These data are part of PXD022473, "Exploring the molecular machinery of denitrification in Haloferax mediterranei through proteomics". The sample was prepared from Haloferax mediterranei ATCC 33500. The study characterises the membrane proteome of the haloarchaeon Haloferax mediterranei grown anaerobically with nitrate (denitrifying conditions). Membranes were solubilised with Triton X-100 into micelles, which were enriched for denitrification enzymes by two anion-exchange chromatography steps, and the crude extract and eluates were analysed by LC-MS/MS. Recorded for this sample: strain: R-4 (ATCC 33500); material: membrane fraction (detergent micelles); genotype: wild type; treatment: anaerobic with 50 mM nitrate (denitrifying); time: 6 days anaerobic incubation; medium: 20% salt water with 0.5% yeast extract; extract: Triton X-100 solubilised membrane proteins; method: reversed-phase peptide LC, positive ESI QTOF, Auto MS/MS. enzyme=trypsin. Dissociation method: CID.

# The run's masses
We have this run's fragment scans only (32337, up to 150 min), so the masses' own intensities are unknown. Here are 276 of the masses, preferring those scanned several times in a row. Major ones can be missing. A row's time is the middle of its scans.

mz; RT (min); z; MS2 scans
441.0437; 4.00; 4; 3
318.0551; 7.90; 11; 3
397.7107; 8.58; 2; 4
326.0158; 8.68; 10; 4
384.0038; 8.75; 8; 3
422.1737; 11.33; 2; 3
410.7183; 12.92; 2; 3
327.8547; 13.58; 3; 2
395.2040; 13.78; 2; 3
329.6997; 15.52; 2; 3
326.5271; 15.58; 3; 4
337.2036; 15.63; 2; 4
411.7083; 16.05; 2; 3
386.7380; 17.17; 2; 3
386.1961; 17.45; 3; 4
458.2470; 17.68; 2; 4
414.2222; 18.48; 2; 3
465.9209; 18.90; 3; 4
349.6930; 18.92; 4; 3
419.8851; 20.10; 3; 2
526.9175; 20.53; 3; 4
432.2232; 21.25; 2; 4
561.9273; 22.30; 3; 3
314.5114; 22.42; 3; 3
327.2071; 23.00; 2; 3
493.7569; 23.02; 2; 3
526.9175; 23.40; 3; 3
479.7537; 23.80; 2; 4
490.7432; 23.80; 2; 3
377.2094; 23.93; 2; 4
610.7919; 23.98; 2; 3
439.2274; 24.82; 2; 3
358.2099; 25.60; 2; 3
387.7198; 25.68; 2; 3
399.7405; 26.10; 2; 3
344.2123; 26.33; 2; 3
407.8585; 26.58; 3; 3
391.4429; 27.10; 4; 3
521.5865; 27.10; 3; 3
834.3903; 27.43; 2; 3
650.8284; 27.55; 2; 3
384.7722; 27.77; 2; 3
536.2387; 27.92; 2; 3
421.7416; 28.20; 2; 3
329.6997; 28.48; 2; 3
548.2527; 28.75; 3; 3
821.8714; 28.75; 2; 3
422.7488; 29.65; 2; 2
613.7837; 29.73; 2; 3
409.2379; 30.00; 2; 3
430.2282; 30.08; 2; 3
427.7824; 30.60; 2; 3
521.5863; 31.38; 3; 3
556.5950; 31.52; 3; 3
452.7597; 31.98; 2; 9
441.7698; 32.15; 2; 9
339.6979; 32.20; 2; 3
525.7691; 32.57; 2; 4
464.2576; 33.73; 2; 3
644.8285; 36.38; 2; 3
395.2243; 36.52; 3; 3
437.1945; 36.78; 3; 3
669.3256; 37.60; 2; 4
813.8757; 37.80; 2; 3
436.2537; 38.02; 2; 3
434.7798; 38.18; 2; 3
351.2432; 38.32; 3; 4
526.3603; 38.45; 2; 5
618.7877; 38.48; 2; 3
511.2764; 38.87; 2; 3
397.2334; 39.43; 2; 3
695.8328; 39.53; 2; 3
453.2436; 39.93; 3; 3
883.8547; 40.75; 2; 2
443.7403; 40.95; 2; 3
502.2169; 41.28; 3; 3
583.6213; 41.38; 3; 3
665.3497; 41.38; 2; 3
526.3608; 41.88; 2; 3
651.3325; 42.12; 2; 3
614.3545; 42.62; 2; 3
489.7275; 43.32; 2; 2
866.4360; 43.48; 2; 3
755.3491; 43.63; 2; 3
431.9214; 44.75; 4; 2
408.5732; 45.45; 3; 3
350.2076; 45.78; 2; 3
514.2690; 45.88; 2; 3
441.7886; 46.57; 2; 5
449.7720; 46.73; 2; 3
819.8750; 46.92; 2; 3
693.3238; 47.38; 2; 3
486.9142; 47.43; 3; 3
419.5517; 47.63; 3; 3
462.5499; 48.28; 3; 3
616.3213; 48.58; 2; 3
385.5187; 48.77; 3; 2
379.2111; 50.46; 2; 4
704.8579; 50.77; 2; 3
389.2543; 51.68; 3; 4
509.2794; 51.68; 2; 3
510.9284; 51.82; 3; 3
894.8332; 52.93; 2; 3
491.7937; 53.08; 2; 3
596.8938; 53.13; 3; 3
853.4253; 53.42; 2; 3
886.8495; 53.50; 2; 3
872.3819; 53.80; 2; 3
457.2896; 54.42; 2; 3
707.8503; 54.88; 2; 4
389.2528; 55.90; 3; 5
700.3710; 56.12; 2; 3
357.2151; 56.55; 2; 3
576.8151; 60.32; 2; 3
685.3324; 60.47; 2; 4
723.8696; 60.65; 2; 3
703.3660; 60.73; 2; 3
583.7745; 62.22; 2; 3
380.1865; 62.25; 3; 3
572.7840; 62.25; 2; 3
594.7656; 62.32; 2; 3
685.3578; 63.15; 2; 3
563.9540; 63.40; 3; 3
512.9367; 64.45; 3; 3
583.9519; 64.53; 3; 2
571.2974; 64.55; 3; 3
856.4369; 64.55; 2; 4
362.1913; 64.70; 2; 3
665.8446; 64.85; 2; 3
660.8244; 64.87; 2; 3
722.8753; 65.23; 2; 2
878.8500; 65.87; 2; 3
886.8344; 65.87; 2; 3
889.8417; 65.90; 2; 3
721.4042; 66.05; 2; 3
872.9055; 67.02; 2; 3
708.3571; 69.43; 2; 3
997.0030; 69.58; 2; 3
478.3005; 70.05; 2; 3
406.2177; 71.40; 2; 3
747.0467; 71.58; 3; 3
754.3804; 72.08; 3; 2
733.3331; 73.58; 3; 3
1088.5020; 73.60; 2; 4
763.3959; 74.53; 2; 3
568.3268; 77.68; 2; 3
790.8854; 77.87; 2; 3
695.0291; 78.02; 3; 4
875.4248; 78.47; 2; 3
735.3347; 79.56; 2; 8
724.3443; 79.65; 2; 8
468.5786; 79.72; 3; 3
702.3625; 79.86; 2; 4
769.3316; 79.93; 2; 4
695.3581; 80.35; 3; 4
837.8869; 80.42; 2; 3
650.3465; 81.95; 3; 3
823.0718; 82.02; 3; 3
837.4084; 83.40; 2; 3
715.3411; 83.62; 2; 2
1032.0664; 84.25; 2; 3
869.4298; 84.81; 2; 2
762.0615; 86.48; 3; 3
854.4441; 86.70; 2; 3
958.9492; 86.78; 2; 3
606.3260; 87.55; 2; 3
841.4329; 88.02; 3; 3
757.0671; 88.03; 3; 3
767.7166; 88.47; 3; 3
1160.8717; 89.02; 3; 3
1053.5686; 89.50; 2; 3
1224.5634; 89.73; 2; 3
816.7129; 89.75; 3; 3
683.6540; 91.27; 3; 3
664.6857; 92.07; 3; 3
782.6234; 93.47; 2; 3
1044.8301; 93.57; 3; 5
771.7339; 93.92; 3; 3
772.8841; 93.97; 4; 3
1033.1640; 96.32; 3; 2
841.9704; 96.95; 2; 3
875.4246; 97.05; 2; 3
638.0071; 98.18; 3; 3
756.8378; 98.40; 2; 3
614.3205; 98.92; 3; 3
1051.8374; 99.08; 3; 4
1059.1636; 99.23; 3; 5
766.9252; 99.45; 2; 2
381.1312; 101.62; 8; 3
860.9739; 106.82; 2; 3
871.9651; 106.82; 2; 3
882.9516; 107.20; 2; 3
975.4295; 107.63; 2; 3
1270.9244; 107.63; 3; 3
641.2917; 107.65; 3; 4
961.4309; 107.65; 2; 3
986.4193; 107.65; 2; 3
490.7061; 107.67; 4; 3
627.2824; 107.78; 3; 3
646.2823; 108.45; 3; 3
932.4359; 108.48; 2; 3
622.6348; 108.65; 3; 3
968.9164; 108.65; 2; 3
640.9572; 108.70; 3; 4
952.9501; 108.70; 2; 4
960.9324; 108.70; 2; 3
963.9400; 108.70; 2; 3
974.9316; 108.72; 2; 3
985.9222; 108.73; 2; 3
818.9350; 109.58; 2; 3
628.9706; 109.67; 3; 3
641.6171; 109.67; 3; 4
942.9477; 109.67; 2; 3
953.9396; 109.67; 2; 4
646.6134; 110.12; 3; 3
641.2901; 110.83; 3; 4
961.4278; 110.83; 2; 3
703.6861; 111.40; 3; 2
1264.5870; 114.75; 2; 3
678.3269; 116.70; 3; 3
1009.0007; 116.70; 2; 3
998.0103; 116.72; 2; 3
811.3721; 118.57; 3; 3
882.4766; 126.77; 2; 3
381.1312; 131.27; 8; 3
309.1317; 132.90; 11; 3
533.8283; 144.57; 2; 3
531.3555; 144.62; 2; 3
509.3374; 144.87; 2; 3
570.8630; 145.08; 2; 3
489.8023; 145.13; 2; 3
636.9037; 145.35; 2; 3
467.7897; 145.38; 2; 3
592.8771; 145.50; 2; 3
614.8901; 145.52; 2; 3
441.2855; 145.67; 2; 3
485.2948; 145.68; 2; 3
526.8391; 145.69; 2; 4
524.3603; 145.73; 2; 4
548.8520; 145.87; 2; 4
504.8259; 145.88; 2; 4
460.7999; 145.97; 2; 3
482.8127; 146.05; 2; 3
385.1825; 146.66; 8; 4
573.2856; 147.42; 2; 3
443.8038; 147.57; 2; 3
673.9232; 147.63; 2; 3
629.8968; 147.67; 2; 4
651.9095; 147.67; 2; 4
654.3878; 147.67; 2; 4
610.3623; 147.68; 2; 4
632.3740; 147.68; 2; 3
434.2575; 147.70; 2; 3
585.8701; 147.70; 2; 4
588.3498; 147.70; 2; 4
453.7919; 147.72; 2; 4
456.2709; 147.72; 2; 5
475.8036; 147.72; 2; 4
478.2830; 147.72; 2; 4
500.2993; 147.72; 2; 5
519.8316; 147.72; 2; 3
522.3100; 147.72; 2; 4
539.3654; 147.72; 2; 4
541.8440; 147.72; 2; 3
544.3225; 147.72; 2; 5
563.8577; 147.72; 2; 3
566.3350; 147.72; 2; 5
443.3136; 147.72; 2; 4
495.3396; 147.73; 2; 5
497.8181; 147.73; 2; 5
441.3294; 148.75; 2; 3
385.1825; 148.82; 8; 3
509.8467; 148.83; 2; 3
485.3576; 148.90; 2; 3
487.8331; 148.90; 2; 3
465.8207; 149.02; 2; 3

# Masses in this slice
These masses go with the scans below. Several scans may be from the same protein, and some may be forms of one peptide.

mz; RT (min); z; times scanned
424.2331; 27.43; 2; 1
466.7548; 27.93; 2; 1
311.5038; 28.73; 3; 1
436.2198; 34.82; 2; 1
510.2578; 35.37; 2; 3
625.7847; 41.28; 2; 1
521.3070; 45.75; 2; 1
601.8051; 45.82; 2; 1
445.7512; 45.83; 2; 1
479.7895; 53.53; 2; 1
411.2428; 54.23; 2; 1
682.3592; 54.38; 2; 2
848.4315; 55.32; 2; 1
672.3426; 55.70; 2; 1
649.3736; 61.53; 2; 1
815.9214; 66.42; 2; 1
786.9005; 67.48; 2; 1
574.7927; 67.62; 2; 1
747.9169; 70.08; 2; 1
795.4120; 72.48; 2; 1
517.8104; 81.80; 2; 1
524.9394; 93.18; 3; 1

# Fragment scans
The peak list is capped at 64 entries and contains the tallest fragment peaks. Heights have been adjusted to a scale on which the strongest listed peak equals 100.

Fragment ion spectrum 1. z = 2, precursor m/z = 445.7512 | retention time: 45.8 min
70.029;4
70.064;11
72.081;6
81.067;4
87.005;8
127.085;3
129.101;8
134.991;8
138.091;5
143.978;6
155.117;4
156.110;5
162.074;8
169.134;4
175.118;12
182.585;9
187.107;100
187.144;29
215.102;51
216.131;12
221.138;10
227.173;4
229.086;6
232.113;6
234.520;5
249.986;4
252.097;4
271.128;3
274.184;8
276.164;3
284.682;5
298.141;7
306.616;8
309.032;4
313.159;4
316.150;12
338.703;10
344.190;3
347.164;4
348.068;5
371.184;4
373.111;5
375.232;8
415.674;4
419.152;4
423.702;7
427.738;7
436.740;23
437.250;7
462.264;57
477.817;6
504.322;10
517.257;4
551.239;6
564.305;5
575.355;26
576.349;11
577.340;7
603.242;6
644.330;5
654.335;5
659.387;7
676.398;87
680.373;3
Interpreted peaks: immonium V = 72.081, y1 = 175.118, a2 = 187.107, b2 = 215.102, b3-H2O = 298.141, b3 = 316.150, y6^2 = 338.703, y3 = 375.232, prec-H2O^2 = 436.740, y4 = 462.264, y5 = 575.355, y6 = 676.398
Matches: {"DVTLSSLR": 0.99}
From: ABC transporter ATP-binding protein (mdlB, I3R1V2)

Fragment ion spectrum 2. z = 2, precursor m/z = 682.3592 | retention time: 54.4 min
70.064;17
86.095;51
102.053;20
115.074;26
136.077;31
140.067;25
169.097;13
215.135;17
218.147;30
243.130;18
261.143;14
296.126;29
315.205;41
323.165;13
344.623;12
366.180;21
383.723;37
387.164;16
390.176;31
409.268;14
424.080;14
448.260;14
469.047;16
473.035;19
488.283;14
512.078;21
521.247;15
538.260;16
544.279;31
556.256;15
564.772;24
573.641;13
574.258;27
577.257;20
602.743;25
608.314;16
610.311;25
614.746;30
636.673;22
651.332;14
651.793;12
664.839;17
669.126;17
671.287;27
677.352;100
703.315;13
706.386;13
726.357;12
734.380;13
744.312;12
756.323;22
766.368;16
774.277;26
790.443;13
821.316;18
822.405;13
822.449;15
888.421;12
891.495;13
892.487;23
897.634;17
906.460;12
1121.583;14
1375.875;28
Interpreted peaks: immonium P = 70.064, immonium L/I = 86.095, a1 = 102.053, immonium Y = 136.077, a2 = 215.135, y2 = 218.147, b2 = 243.130, y3 = 315.205, b5-H2O = 556.256, y7 = 677.352, b7-H2O = 726.357, y8 = 790.443, y9 = 891.495, y11 = 1121.583
Matches: {"ELETTLGAYAPAK": 0.99}
From: Transcriptional regulator GfcR (pyrE, I3R3J5)

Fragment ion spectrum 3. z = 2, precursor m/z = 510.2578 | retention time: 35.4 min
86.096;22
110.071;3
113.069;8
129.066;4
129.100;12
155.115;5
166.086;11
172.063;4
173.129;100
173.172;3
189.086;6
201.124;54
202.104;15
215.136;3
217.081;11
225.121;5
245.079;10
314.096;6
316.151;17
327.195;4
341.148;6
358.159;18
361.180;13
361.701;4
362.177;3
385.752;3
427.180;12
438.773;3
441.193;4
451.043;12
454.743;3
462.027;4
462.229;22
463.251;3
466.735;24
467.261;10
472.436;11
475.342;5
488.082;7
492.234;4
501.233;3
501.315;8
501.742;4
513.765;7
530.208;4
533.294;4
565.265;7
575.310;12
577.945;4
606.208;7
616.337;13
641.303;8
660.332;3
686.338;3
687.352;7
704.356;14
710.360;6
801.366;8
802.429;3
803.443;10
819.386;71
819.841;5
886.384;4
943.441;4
Interpreted peaks: immonium L/I = 86.096, a2 = 173.129, b2 = 201.124, int LT = 215.136, int DE-CO = 217.081, int DE = 245.079, b3 = 316.151, int LDE = 358.159, y3 = 361.180, b4-H2O = 427.180, y4 = 462.229, y8^2 = 466.735, prec-NH3^2 = 501.742, y5 = 575.310, b6-H2O = 641.303, y6-H2O = 686.338, y6 = 704.356, y7-H2O = 801.366, y7 = 819.386
Matches: {"SLDELTADR": 0.90}
From: ABC transporter ATP-binding protein (mdlB, I3R1V2)

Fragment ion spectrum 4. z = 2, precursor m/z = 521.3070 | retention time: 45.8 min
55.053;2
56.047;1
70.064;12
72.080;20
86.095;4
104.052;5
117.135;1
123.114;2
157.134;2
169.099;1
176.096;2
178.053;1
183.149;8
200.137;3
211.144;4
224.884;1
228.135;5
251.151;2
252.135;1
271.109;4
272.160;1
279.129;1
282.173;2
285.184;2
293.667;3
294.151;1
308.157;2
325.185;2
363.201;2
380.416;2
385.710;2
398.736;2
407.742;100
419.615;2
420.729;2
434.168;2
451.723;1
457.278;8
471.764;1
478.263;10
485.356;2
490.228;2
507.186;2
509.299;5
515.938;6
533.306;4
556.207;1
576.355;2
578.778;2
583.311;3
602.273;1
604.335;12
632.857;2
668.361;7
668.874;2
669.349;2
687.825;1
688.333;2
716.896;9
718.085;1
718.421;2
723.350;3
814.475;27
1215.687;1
Interpreted peaks: immonium P = 70.064, immonium V = 72.080, immonium L/I = 86.095, int PL-CO = 183.149, a3 = 200.137, int PL = 211.144, b3 = 228.135, int TAV = 272.160, y6-H2O^2 = 293.667, b4 = 325.185, y8-H2O^2 = 398.736, y8^2 = 407.742, y9^2 = 457.278, b6 = 509.299, y5 = 533.306, y6 = 604.335, y8 = 814.475
Matches: {"AGVPLATAVSR": 0.99}
From: Transcriptional regulator GfcR (pyrE, I3R3J5)

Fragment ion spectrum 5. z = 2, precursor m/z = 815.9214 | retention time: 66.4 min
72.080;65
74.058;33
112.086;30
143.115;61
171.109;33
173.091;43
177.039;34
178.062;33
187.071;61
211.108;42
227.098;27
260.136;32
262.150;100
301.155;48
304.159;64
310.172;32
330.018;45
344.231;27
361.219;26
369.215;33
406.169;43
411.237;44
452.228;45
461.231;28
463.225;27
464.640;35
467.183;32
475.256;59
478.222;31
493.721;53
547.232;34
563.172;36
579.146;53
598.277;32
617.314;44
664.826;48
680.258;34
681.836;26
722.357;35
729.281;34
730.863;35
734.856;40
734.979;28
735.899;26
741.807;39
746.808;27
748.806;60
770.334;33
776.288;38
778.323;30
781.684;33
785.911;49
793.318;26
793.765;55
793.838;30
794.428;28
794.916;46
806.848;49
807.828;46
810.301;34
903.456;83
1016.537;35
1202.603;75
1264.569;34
Interpreted peaks: immonium V = 72.080, immonium R-NH3 = 112.086, y2 = 262.150, y3 = 361.219, b4-H2O = 411.237, y8^2 = 452.228, y4 = 475.256, b6-NH3 = 598.277, y13-NH3^2 = 722.357, y13^2 = 730.863, y8 = 903.456, y9 = 1016.537, y11 = 1202.603
Matches: {"GLSK[Carbamyl]GEIADELNVSR": 0.90}
From: Transcriptional regulator GfcR (pyrE, I3R3J5)

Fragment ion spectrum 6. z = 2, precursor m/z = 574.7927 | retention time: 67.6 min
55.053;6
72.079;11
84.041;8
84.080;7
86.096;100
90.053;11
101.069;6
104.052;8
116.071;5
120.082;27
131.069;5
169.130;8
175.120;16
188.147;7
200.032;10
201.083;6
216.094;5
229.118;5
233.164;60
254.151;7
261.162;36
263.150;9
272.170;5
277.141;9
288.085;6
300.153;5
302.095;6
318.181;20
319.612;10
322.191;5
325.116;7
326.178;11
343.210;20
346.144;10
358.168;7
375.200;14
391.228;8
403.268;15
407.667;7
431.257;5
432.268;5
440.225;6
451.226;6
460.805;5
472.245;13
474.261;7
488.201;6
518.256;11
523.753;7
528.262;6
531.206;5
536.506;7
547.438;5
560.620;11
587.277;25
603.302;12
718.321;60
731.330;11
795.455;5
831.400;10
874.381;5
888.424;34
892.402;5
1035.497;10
Interpreted peaks: immonium L/I = 86.096, immonium M = 104.052, immonium F = 120.082, y1 = 175.120, a2 = 233.164, b2 = 261.162, b3 = 318.181, y3-NH3 = 326.178, y3 = 343.210, a4 = 403.268, b4 = 431.257, y4 = 472.245, y9^2 = 518.256, y5 = 587.277, y6 = 718.321, y7 = 831.400, y8 = 888.424, y9 = 1035.497
Matches: {"IFGLMDEPAR": 0.99}
From: ABC transporter ATP-binding protein (mdlB, I3R1V2)

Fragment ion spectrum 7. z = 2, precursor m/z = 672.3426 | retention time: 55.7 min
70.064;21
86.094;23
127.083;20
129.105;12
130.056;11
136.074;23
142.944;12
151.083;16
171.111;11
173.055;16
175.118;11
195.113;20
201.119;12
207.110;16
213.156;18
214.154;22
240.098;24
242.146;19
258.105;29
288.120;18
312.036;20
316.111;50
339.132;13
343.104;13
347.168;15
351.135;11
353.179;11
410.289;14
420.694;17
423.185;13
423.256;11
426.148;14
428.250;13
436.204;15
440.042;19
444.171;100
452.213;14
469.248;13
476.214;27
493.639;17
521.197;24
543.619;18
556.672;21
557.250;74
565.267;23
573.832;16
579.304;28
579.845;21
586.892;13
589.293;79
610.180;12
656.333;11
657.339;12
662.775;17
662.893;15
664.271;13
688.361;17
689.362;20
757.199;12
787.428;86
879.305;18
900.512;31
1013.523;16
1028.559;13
Interpreted peaks: immonium L/I = 86.094, int DG = 173.055, y1 = 175.118, int EQ-H2O = 240.098, int EQ = 258.105, a3 = 288.120, b3 = 316.111, y3 = 347.168, b4 = 444.171, y4 = 476.214, b5 = 557.250, y10^2 = 579.304, y5 = 589.293, b6 = 656.333, y6 = 688.361, y7 = 787.428, y8 = 900.512, y9 = 1028.559
Matches: {"DAEQIVVLEDGR": 0.99}
From: ABC transporter ATP-binding protein (mdlB, I3R1V2)

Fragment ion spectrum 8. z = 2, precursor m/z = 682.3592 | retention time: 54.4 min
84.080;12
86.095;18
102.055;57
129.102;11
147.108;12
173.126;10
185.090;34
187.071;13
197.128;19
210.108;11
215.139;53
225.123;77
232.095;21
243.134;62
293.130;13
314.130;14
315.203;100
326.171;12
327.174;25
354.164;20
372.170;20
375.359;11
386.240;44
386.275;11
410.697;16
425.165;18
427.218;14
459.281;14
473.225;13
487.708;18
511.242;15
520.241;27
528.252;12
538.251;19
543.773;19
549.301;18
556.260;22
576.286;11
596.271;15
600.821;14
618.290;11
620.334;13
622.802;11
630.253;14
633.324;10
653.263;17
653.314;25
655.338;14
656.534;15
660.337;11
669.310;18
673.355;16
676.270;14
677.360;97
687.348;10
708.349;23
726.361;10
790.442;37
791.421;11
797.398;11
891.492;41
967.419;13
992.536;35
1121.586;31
Same precursor as scan 2 and at about the same time. Recurring here: that scan's b2, y3, y7, y8, y9 and y11.
Interpreted peaks: immonium K-NH3 = 84.080, immonium L/I = 86.095, a1 = 102.055, y1-H2O = 129.102, a2 = 215.139, b2-H2O = 225.123, b2 = 243.134, y3 = 315.203, b3-H2O = 354.164, b3 = 372.170, y4 = 386.240, b4 = 473.225, y5 = 549.301, b5-H2O = 556.260, y6 = 620.334, y7-NH3 = 660.337, prec-H2O^2 = 673.355, y7 = 677.360, b6 = 687.348, b7-H2O = 726.361, y8 = 790.442, b8-H2O = 797.398, y9 = 891.492, y10 = 992.536, y11 = 1121.586
Matches: {"ELETTLGAYAPAK": 0.99}
From: Transcriptional regulator GfcR (pyrE, I3R3J5)

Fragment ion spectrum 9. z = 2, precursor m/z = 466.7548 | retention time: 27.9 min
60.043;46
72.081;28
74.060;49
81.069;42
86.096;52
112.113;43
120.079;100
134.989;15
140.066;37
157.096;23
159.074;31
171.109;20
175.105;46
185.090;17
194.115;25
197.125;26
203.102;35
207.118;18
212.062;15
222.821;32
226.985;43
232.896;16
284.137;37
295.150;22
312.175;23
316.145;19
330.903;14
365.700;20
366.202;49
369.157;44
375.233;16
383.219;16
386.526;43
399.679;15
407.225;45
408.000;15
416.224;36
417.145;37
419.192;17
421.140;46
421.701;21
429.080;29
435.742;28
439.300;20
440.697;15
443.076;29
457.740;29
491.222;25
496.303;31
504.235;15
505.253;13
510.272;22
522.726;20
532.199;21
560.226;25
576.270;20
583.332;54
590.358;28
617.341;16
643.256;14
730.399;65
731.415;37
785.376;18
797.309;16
Interpreted peaks: immonium S = 60.043, a1 = 74.060, immonium L/I = 86.096, immonium F = 120.079, a2 = 175.105, b2-H2O = 185.090, b2 = 203.102, y2-NH3 = 295.150, y2 = 312.175, y6^2 = 365.700, y3 = 383.219, y7-H2O^2 = 407.225, y7^2 = 416.224, b4-H2O = 419.192, prec-H2O^2 = 457.740, y4 = 496.303, y5 = 583.332, y6 = 730.399
Matches: {"TTFSIAHR": 0.90}
From: ABC transporter ATP-binding protein (mdlB, I3R1V2)

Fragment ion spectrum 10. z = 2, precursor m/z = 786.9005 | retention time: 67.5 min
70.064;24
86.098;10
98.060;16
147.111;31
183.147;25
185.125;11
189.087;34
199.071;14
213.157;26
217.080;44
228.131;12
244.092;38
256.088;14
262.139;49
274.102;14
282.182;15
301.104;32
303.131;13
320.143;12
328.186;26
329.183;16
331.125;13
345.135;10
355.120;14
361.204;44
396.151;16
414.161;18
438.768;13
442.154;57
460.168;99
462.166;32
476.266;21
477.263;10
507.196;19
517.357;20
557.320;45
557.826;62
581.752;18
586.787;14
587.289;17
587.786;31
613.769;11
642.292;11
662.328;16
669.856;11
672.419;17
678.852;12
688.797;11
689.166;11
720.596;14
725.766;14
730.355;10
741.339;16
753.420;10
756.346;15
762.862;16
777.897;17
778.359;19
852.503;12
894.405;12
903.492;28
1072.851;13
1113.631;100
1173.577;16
Interpreted peaks: immonium P = 70.064, immonium L/I = 86.098, y1 = 147.111, a2 = 189.087, b2-H2O = 199.071, int VI = 213.157, b2 = 217.080, int EGG = 244.092, b3-H2O = 256.088, y2 = 262.139, b3 = 274.102, int PLA = 282.182, a4 = 303.131, int IVD = 328.186, b4 = 331.125, y3 = 361.204, b5-H2O = 442.154, b5 = 460.168, y10^2 = 557.320, y13-H2O^2 = 669.856, y6 = 672.419, y13^2 = 678.852, b8 = 741.339, prec-H2O^2 = 777.897, y8 = 903.492, y10 = 1113.631
Matches: {"SEGGEPLAC[Carbamidomethyl]VVIVDK": 0.99}
From: Transcriptional regulator GfcR (pyrE, I3R3J5)

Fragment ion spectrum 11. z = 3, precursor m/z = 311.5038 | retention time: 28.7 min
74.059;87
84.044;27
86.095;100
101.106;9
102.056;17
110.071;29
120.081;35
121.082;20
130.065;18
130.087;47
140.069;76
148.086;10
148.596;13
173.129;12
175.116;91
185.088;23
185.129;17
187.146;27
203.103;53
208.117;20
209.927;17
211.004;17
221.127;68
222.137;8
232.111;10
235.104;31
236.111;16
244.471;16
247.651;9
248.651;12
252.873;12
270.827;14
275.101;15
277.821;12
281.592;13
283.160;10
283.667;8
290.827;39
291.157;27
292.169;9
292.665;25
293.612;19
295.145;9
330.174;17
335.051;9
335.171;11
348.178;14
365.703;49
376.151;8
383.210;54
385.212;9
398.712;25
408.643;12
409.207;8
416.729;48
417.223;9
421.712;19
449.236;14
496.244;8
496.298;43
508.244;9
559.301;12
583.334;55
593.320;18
The same neutral mass as scan 9, at another charge. The peaks in common include that scan's b2, y3, y4, y5 and y6^2.
Interpreted peaks: a1 = 74.059, immonium L/I = 86.095, immonium H = 110.071, immonium F = 120.081, y1 = 175.116, b2-H2O = 185.088, int IA = 185.129, b2 = 203.103, y4^2 = 248.651, y7^3 = 277.821, y5-H2O^2 = 283.160, y5^2 = 292.169, y6^2 = 365.703, y3 = 383.210, int TFSI = 449.236, y4 = 496.298, y5 = 583.334
Matches: {"TTFSIAHR": 0.99}
From: ABC transporter ATP-binding protein (mdlB, I3R1V2)

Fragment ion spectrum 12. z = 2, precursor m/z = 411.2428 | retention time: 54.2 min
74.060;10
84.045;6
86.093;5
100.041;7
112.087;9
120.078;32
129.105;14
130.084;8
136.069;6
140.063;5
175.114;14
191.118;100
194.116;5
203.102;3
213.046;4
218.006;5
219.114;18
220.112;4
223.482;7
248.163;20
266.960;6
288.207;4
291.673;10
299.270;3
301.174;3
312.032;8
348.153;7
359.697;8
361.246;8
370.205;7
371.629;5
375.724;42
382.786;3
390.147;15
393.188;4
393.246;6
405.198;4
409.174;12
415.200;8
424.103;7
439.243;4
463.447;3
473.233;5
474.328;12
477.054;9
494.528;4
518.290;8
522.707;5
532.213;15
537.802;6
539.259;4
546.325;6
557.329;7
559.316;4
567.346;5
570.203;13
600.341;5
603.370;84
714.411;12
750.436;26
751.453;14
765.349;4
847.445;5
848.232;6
Interpreted peaks: immonium T = 74.060, immonium E-H2O = 84.045, immonium F = 120.078, y1-NH3 = 130.084, a2 = 191.118, b2 = 219.114, y2 = 248.163, b3 = 348.153, y3 = 361.246, y6^2 = 375.724, y4 = 474.328, y5 = 603.370, y6 = 750.436
Matches: {"AFELLTK": 0.99}
From: Phosphoesterase (idsA, I3R852)

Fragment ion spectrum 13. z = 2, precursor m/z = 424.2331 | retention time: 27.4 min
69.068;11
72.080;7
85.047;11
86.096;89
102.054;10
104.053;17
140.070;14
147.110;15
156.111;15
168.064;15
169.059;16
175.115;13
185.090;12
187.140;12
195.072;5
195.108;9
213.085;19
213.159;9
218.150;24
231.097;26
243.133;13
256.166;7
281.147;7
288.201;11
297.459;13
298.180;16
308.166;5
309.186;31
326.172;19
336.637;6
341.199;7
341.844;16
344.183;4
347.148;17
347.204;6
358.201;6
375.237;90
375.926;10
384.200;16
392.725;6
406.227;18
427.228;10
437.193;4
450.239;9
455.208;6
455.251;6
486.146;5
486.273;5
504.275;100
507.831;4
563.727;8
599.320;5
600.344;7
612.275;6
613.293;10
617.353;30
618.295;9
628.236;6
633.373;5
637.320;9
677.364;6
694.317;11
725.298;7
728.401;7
Interpreted peaks: immonium L/I = 86.096, a1 = 102.054, b2-H2O = 213.085, b2 = 231.097, int IE = 243.133, y2 = 288.201, y5^2 = 309.186, b3-H2O = 326.172, b3 = 344.183, y3 = 375.237, b4-H2O = 455.208, y4-H2O = 486.273, y4 = 504.275, y5-NH3 = 600.344, y5 = 617.353
Matches: {"ETIESIR": 0.90}
From: Transcriptional regulator GfcR (pyrE, I3R3J5)

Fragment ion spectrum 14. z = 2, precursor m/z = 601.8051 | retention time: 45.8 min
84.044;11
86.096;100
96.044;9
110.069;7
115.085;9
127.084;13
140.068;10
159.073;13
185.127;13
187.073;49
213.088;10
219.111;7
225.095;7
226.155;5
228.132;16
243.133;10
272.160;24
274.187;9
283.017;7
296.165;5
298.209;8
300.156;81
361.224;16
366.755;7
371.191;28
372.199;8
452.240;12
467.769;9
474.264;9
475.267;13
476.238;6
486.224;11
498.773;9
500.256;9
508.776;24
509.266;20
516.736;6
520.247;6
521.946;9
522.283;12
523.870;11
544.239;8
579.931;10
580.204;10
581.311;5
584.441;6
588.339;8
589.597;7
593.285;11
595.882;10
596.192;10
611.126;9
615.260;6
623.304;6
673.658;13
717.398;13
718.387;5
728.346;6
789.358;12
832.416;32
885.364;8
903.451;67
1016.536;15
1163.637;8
Against scan 5, the neutral mass is about 428.23 Da lighter. Recurring here: that scan's y3, y4, y8 and y9.
Interpreted peaks: immonium E-H2O = 84.044, immonium L/I = 86.096, a2 = 159.073, int IA = 185.127, b2 = 187.073, int EI = 243.133, a3 = 272.160, b3 = 300.156, y3 = 361.224, b4 = 371.191, y4 = 475.267, b5 = 486.224, y9-NH3^2 = 500.256, y9^2 = 508.776, y5 = 588.339, prec-NH3^2 = 593.285, b6 = 615.260, y6 = 717.398, b7 = 728.346, y7 = 832.416, y8 = 903.451, y9 = 1016.536
Matches: {"GEIADELNVSR": 0.99}
From: Transcriptional regulator GfcR (pyrE, I3R3J5)

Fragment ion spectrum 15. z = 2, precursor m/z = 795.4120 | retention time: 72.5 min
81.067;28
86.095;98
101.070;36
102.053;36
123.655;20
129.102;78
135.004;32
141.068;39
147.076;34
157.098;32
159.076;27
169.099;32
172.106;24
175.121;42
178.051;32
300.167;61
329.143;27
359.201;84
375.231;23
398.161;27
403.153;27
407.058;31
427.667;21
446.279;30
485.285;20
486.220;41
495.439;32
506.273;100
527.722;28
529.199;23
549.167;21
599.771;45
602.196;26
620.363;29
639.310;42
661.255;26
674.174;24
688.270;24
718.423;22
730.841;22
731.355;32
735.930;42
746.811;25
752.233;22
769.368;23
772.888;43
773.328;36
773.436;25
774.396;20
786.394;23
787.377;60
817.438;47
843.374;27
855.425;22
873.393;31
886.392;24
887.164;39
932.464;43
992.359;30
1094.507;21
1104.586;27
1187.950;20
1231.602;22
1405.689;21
Interpreted peaks: immonium L/I = 86.095, y1 = 175.121, y3 = 359.201, b5 = 486.220, y4 = 506.273, y6 = 718.423, b8 = 773.328, prec-H2O^2 = 786.394, y10 = 1104.586, b12 = 1231.602, y13 = 1405.689
Matches: {"LAADDTDAVVLFPSR": 0.99}
From: Peptidase (pepQ1, I3R3A4)

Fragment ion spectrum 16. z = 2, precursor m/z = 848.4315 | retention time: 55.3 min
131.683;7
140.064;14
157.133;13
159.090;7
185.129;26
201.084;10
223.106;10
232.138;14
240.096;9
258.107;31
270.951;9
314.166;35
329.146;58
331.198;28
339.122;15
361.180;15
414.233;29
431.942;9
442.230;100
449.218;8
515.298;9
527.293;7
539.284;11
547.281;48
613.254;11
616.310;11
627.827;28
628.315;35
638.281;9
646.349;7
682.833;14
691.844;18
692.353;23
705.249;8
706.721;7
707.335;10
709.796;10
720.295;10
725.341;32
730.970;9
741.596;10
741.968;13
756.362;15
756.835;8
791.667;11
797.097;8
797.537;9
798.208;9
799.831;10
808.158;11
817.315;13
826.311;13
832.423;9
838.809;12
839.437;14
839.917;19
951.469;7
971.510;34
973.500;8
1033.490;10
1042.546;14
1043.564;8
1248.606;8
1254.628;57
Interpreted peaks: a2 = 157.133, b2 = 185.129, int AE = 201.084, y2 = 232.138, int EQ-H2O = 240.096, int EQ = 258.107, b3 = 314.166, int AEQ = 329.146, y3 = 361.180, a4 = 414.233, b4 = 442.230, b5 = 539.284, y5 = 547.281, y12^2 = 627.827, y6 = 646.349, y13-H2O^2 = 682.833, y13^2 = 691.844, b7-H2O = 707.335, b7 = 725.341, y14^2 = 756.362, prec-H2O^2 = 839.437, prec-NH3^2 = 839.917, y9 = 971.510, b10-NH3 = 1033.490, y10 = 1042.546, y12 = 1254.628
Matches: {"LAEQPDAPDLVVSEGR": 0.99}
From: ABC transporter ATP-binding protein (mdlB, I3R1V2)

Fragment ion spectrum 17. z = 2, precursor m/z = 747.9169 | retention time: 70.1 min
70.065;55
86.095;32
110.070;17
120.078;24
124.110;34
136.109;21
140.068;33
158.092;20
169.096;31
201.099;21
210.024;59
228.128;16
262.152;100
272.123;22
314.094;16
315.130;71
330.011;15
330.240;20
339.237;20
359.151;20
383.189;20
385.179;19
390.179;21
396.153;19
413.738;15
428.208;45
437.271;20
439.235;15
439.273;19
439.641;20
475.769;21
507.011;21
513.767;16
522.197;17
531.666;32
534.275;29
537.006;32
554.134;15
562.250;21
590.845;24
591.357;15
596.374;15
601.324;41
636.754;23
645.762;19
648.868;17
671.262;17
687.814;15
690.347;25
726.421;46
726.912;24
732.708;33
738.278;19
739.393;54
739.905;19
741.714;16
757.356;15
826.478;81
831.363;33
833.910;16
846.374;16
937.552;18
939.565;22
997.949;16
Interpreted peaks: nothing assigned
Matches: no reliable match

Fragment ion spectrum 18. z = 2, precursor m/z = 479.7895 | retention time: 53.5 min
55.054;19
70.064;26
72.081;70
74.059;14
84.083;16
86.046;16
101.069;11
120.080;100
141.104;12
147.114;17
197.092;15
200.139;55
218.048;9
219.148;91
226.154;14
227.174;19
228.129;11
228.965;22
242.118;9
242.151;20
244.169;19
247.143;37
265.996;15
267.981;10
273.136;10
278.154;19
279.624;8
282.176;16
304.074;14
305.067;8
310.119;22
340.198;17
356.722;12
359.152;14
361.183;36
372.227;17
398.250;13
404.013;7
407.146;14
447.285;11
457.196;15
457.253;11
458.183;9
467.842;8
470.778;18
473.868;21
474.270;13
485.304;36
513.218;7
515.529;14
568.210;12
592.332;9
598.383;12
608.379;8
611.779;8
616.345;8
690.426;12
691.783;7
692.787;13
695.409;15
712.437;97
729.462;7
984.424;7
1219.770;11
Interpreted peaks: immonium P = 70.064, immonium V = 72.081, immonium F = 120.080, y1 = 147.114, a2 = 219.148, y2-H2O = 226.154, int II = 227.174, int IQ = 242.151, y2 = 244.169, b2 = 247.143, y6^2 = 356.722, b3 = 361.183, y3 = 372.227, b4-NH3 = 457.253, prec-H2O^2 = 470.778, b4 = 474.270, y4 = 485.304, y5 = 598.383, y6-NH3 = 695.409, y6 = 712.437
Matches: {"FVNIIQPK": 0.99}
From: ABC transporter ATP-binding protein (mdlB, I3R1V2)

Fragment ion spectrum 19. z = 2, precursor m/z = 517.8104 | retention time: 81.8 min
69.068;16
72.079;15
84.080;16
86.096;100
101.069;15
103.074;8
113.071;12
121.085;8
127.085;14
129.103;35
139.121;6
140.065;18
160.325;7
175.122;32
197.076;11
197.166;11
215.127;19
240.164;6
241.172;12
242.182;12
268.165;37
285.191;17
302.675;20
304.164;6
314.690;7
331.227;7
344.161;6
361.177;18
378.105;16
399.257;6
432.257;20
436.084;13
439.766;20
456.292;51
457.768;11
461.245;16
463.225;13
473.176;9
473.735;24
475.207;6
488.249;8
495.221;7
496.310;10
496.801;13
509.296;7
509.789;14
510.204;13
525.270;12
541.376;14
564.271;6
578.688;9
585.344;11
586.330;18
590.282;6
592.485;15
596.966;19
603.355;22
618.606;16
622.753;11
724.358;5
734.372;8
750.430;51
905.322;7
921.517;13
Interpreted peaks: immonium K-NH3 = 84.080, immonium L/I = 86.096, a1 = 129.103, y1 = 175.122, b2-NH3 = 268.165, b2 = 285.191, b3 = 432.257, y7^2 = 439.766, y4 = 456.292, prec-NH3^2 = 509.296, y5-NH3 = 586.330, y5 = 603.355, y6 = 750.430
Matches: {"[Carbamyl]-IKFFPALR": 0.45, "IK[Carbamyl]FFPALR": 0.45}
From: ABC transporter ATP-binding protein (mdlB, I3R1V2)

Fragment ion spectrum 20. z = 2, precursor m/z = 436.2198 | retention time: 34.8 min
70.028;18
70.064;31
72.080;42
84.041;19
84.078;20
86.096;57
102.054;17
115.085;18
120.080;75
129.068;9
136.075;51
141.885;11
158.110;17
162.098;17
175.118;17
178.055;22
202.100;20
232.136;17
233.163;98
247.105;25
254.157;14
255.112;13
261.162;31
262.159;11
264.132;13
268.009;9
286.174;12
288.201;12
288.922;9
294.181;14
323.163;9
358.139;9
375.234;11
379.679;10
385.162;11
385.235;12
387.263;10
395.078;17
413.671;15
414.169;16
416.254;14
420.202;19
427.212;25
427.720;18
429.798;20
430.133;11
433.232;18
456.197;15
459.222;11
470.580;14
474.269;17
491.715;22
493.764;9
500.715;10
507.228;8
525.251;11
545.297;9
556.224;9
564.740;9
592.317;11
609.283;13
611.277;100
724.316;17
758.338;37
Interpreted peaks: immonium L/I = 86.096, immonium E = 102.054, immonium F = 120.080, immonium Y = 136.075, y1 = 175.118, a2 = 233.163, b2 = 261.162, y6^2 = 379.679, prec-H2O^2 = 427.212, b4-H2O = 459.222, y4-NH3 = 507.228, y5 = 611.277, y6 = 758.338
Matches: {"LFSEYGR": 0.75}
From: ABC transporter ATP-binding protein (mdlB, I3R1V2), if the peptide is right

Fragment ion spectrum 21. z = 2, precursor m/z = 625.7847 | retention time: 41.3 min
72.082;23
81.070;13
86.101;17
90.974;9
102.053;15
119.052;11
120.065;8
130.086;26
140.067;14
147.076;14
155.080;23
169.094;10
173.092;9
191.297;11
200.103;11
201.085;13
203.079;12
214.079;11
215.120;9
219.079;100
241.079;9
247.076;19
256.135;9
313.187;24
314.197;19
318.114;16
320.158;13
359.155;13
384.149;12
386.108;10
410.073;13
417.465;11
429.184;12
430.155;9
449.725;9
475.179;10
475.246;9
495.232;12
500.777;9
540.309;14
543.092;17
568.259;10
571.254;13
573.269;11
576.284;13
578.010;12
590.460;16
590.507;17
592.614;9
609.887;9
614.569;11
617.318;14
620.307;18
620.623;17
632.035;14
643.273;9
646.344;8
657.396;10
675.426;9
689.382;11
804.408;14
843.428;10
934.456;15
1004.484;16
Interpreted peaks: y1-NH3 = 130.086, a2 = 219.079, b2 = 247.076, b3 = 318.114, int TEQ = 359.155, y4 = 475.246, y10^2 = 568.259, y6 = 689.382, y7 = 804.408, y9 = 1004.484
Matches: {"DMAEDLTEQAK": 0.99}
From: Phosphoesterase (idsA, I3R852)

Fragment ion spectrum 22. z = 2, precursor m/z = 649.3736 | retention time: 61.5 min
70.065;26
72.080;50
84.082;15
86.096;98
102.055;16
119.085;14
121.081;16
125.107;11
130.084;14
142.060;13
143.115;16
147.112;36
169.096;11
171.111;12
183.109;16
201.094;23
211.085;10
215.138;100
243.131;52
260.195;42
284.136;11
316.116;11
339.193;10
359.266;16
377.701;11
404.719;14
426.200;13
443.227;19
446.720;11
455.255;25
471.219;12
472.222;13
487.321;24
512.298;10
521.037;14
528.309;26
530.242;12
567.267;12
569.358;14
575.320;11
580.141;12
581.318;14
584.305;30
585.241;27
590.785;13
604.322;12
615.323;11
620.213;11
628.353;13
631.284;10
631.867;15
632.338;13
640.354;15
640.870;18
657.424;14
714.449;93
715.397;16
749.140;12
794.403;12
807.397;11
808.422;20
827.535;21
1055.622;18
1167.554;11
Interpreted peaks: immonium V = 72.080, immonium L/I = 86.096, immonium E = 102.055, y1-NH3 = 130.084, y1 = 147.112, int LG = 171.111, a2 = 215.138, b2 = 243.131, y2 = 260.195, y3 = 359.266, b4 = 471.219, y4 = 487.321, y10^2 = 528.309, b5-NH3 = 567.267, b5 = 584.305, prec-NH3^2 = 640.870, y6 = 657.424, y7 = 714.449, b8-NH3 = 794.403, y8 = 827.535, y10 = 1055.622
Matches: {"LENNLGGIQVIK": 0.90}
From: ABC transporter ATP-binding protein (mdlB, I3R1V2)

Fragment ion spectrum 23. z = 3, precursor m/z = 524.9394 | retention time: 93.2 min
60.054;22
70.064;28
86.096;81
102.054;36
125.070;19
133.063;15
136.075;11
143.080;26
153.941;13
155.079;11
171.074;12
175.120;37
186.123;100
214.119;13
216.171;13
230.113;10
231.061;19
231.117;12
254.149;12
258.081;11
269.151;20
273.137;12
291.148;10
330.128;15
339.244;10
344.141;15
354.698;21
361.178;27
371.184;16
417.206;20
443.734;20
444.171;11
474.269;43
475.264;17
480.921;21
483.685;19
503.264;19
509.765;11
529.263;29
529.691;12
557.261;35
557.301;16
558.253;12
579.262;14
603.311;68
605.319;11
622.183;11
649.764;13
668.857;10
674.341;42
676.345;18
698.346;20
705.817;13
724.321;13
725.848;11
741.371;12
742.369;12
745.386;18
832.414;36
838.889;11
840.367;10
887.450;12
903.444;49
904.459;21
Interpreted peaks: immonium L/I = 86.096, immonium E = 102.054, int AA = 143.080, y1 = 175.120, a2 = 186.123, b2 = 214.119, int ASA = 230.113, int DD = 231.061, int VDD = 330.128, y3 = 361.178, b4 = 444.171, y4 = 474.269, a5 = 529.263, b5 = 557.261, y5 = 603.311, y6 = 674.341, b7 = 741.371, y7 = 745.386, y8 = 832.414, y9 = 903.444
Matches: {"NVDDLIASAAELADR": 0.90}
From: Transcriptional regulator GfcR (pyrE, I3R3J5)

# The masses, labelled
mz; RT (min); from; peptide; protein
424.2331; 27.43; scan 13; ETIESIR; pyrE
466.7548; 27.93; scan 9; TTFSIAHR; mdlB
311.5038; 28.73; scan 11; TTFSIAHR; mdlB
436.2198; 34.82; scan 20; LFSEYGR (uncertain); mdlB, if the peptide is right
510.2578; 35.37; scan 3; SLDELTADR; mdlB
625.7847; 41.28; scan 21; DMAEDLTEQAK; idsA
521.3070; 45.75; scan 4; AGVPLATAVSR; pyrE
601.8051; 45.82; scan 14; GEIADELNVSR; pyrE
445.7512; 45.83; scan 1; DVTLSSLR; mdlB
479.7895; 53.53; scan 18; FVNIIQPK; mdlB
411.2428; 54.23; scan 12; AFELLTK; idsA
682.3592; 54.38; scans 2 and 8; ELETTLGAYAPAK; pyrE
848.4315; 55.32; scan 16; LAEQPDAPDLVVSEGR; mdlB
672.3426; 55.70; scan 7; DAEQIVVLEDGR; mdlB
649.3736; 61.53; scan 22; LENNLGGIQVIK; mdlB
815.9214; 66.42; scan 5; GLSK[Carbamyl]GEIADELNVSR; pyrE
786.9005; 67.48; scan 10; SEGGEPLAC[Carbamidomethyl]VVIVDK; pyrE
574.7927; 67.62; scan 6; IFGLMDEPAR; mdlB
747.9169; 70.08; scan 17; unassigned; -
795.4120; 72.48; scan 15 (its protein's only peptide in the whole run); LAADDTDAVVLFPSR; pepQ1 (rests on one peptide)
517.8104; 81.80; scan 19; [Carbamyl]-IKFFPALR (site uncertain); mdlB
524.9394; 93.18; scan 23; NVDDLIASAAELADR; pyrE

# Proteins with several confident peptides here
- Scans 1, 3, 6, 7, 9, 11, 16, 18, 19 and 22: 9 peptides of ABC transporter ATP-binding protein (mdlB, I3R1V2). These scans cover residues 216-223, 238-249, 280-287, 357-382, 449-456, 561-577 and 583-594 of its 645 residues. Scan 20 may belong here too.
- Scans 2, 4, 5, 8, 10, 13, 14 and 23: 7 peptides of Transcriptional regulator GfcR (pyrE, I3R3J5). These scans cover residues 3-32, 101-124 and 166-187 of its 210 residues.
- Scans 12 and 21: 2 peptides of Phosphoesterase (idsA, I3R852). These scans cover residues 140-146 and 311-321 of its 348 residues.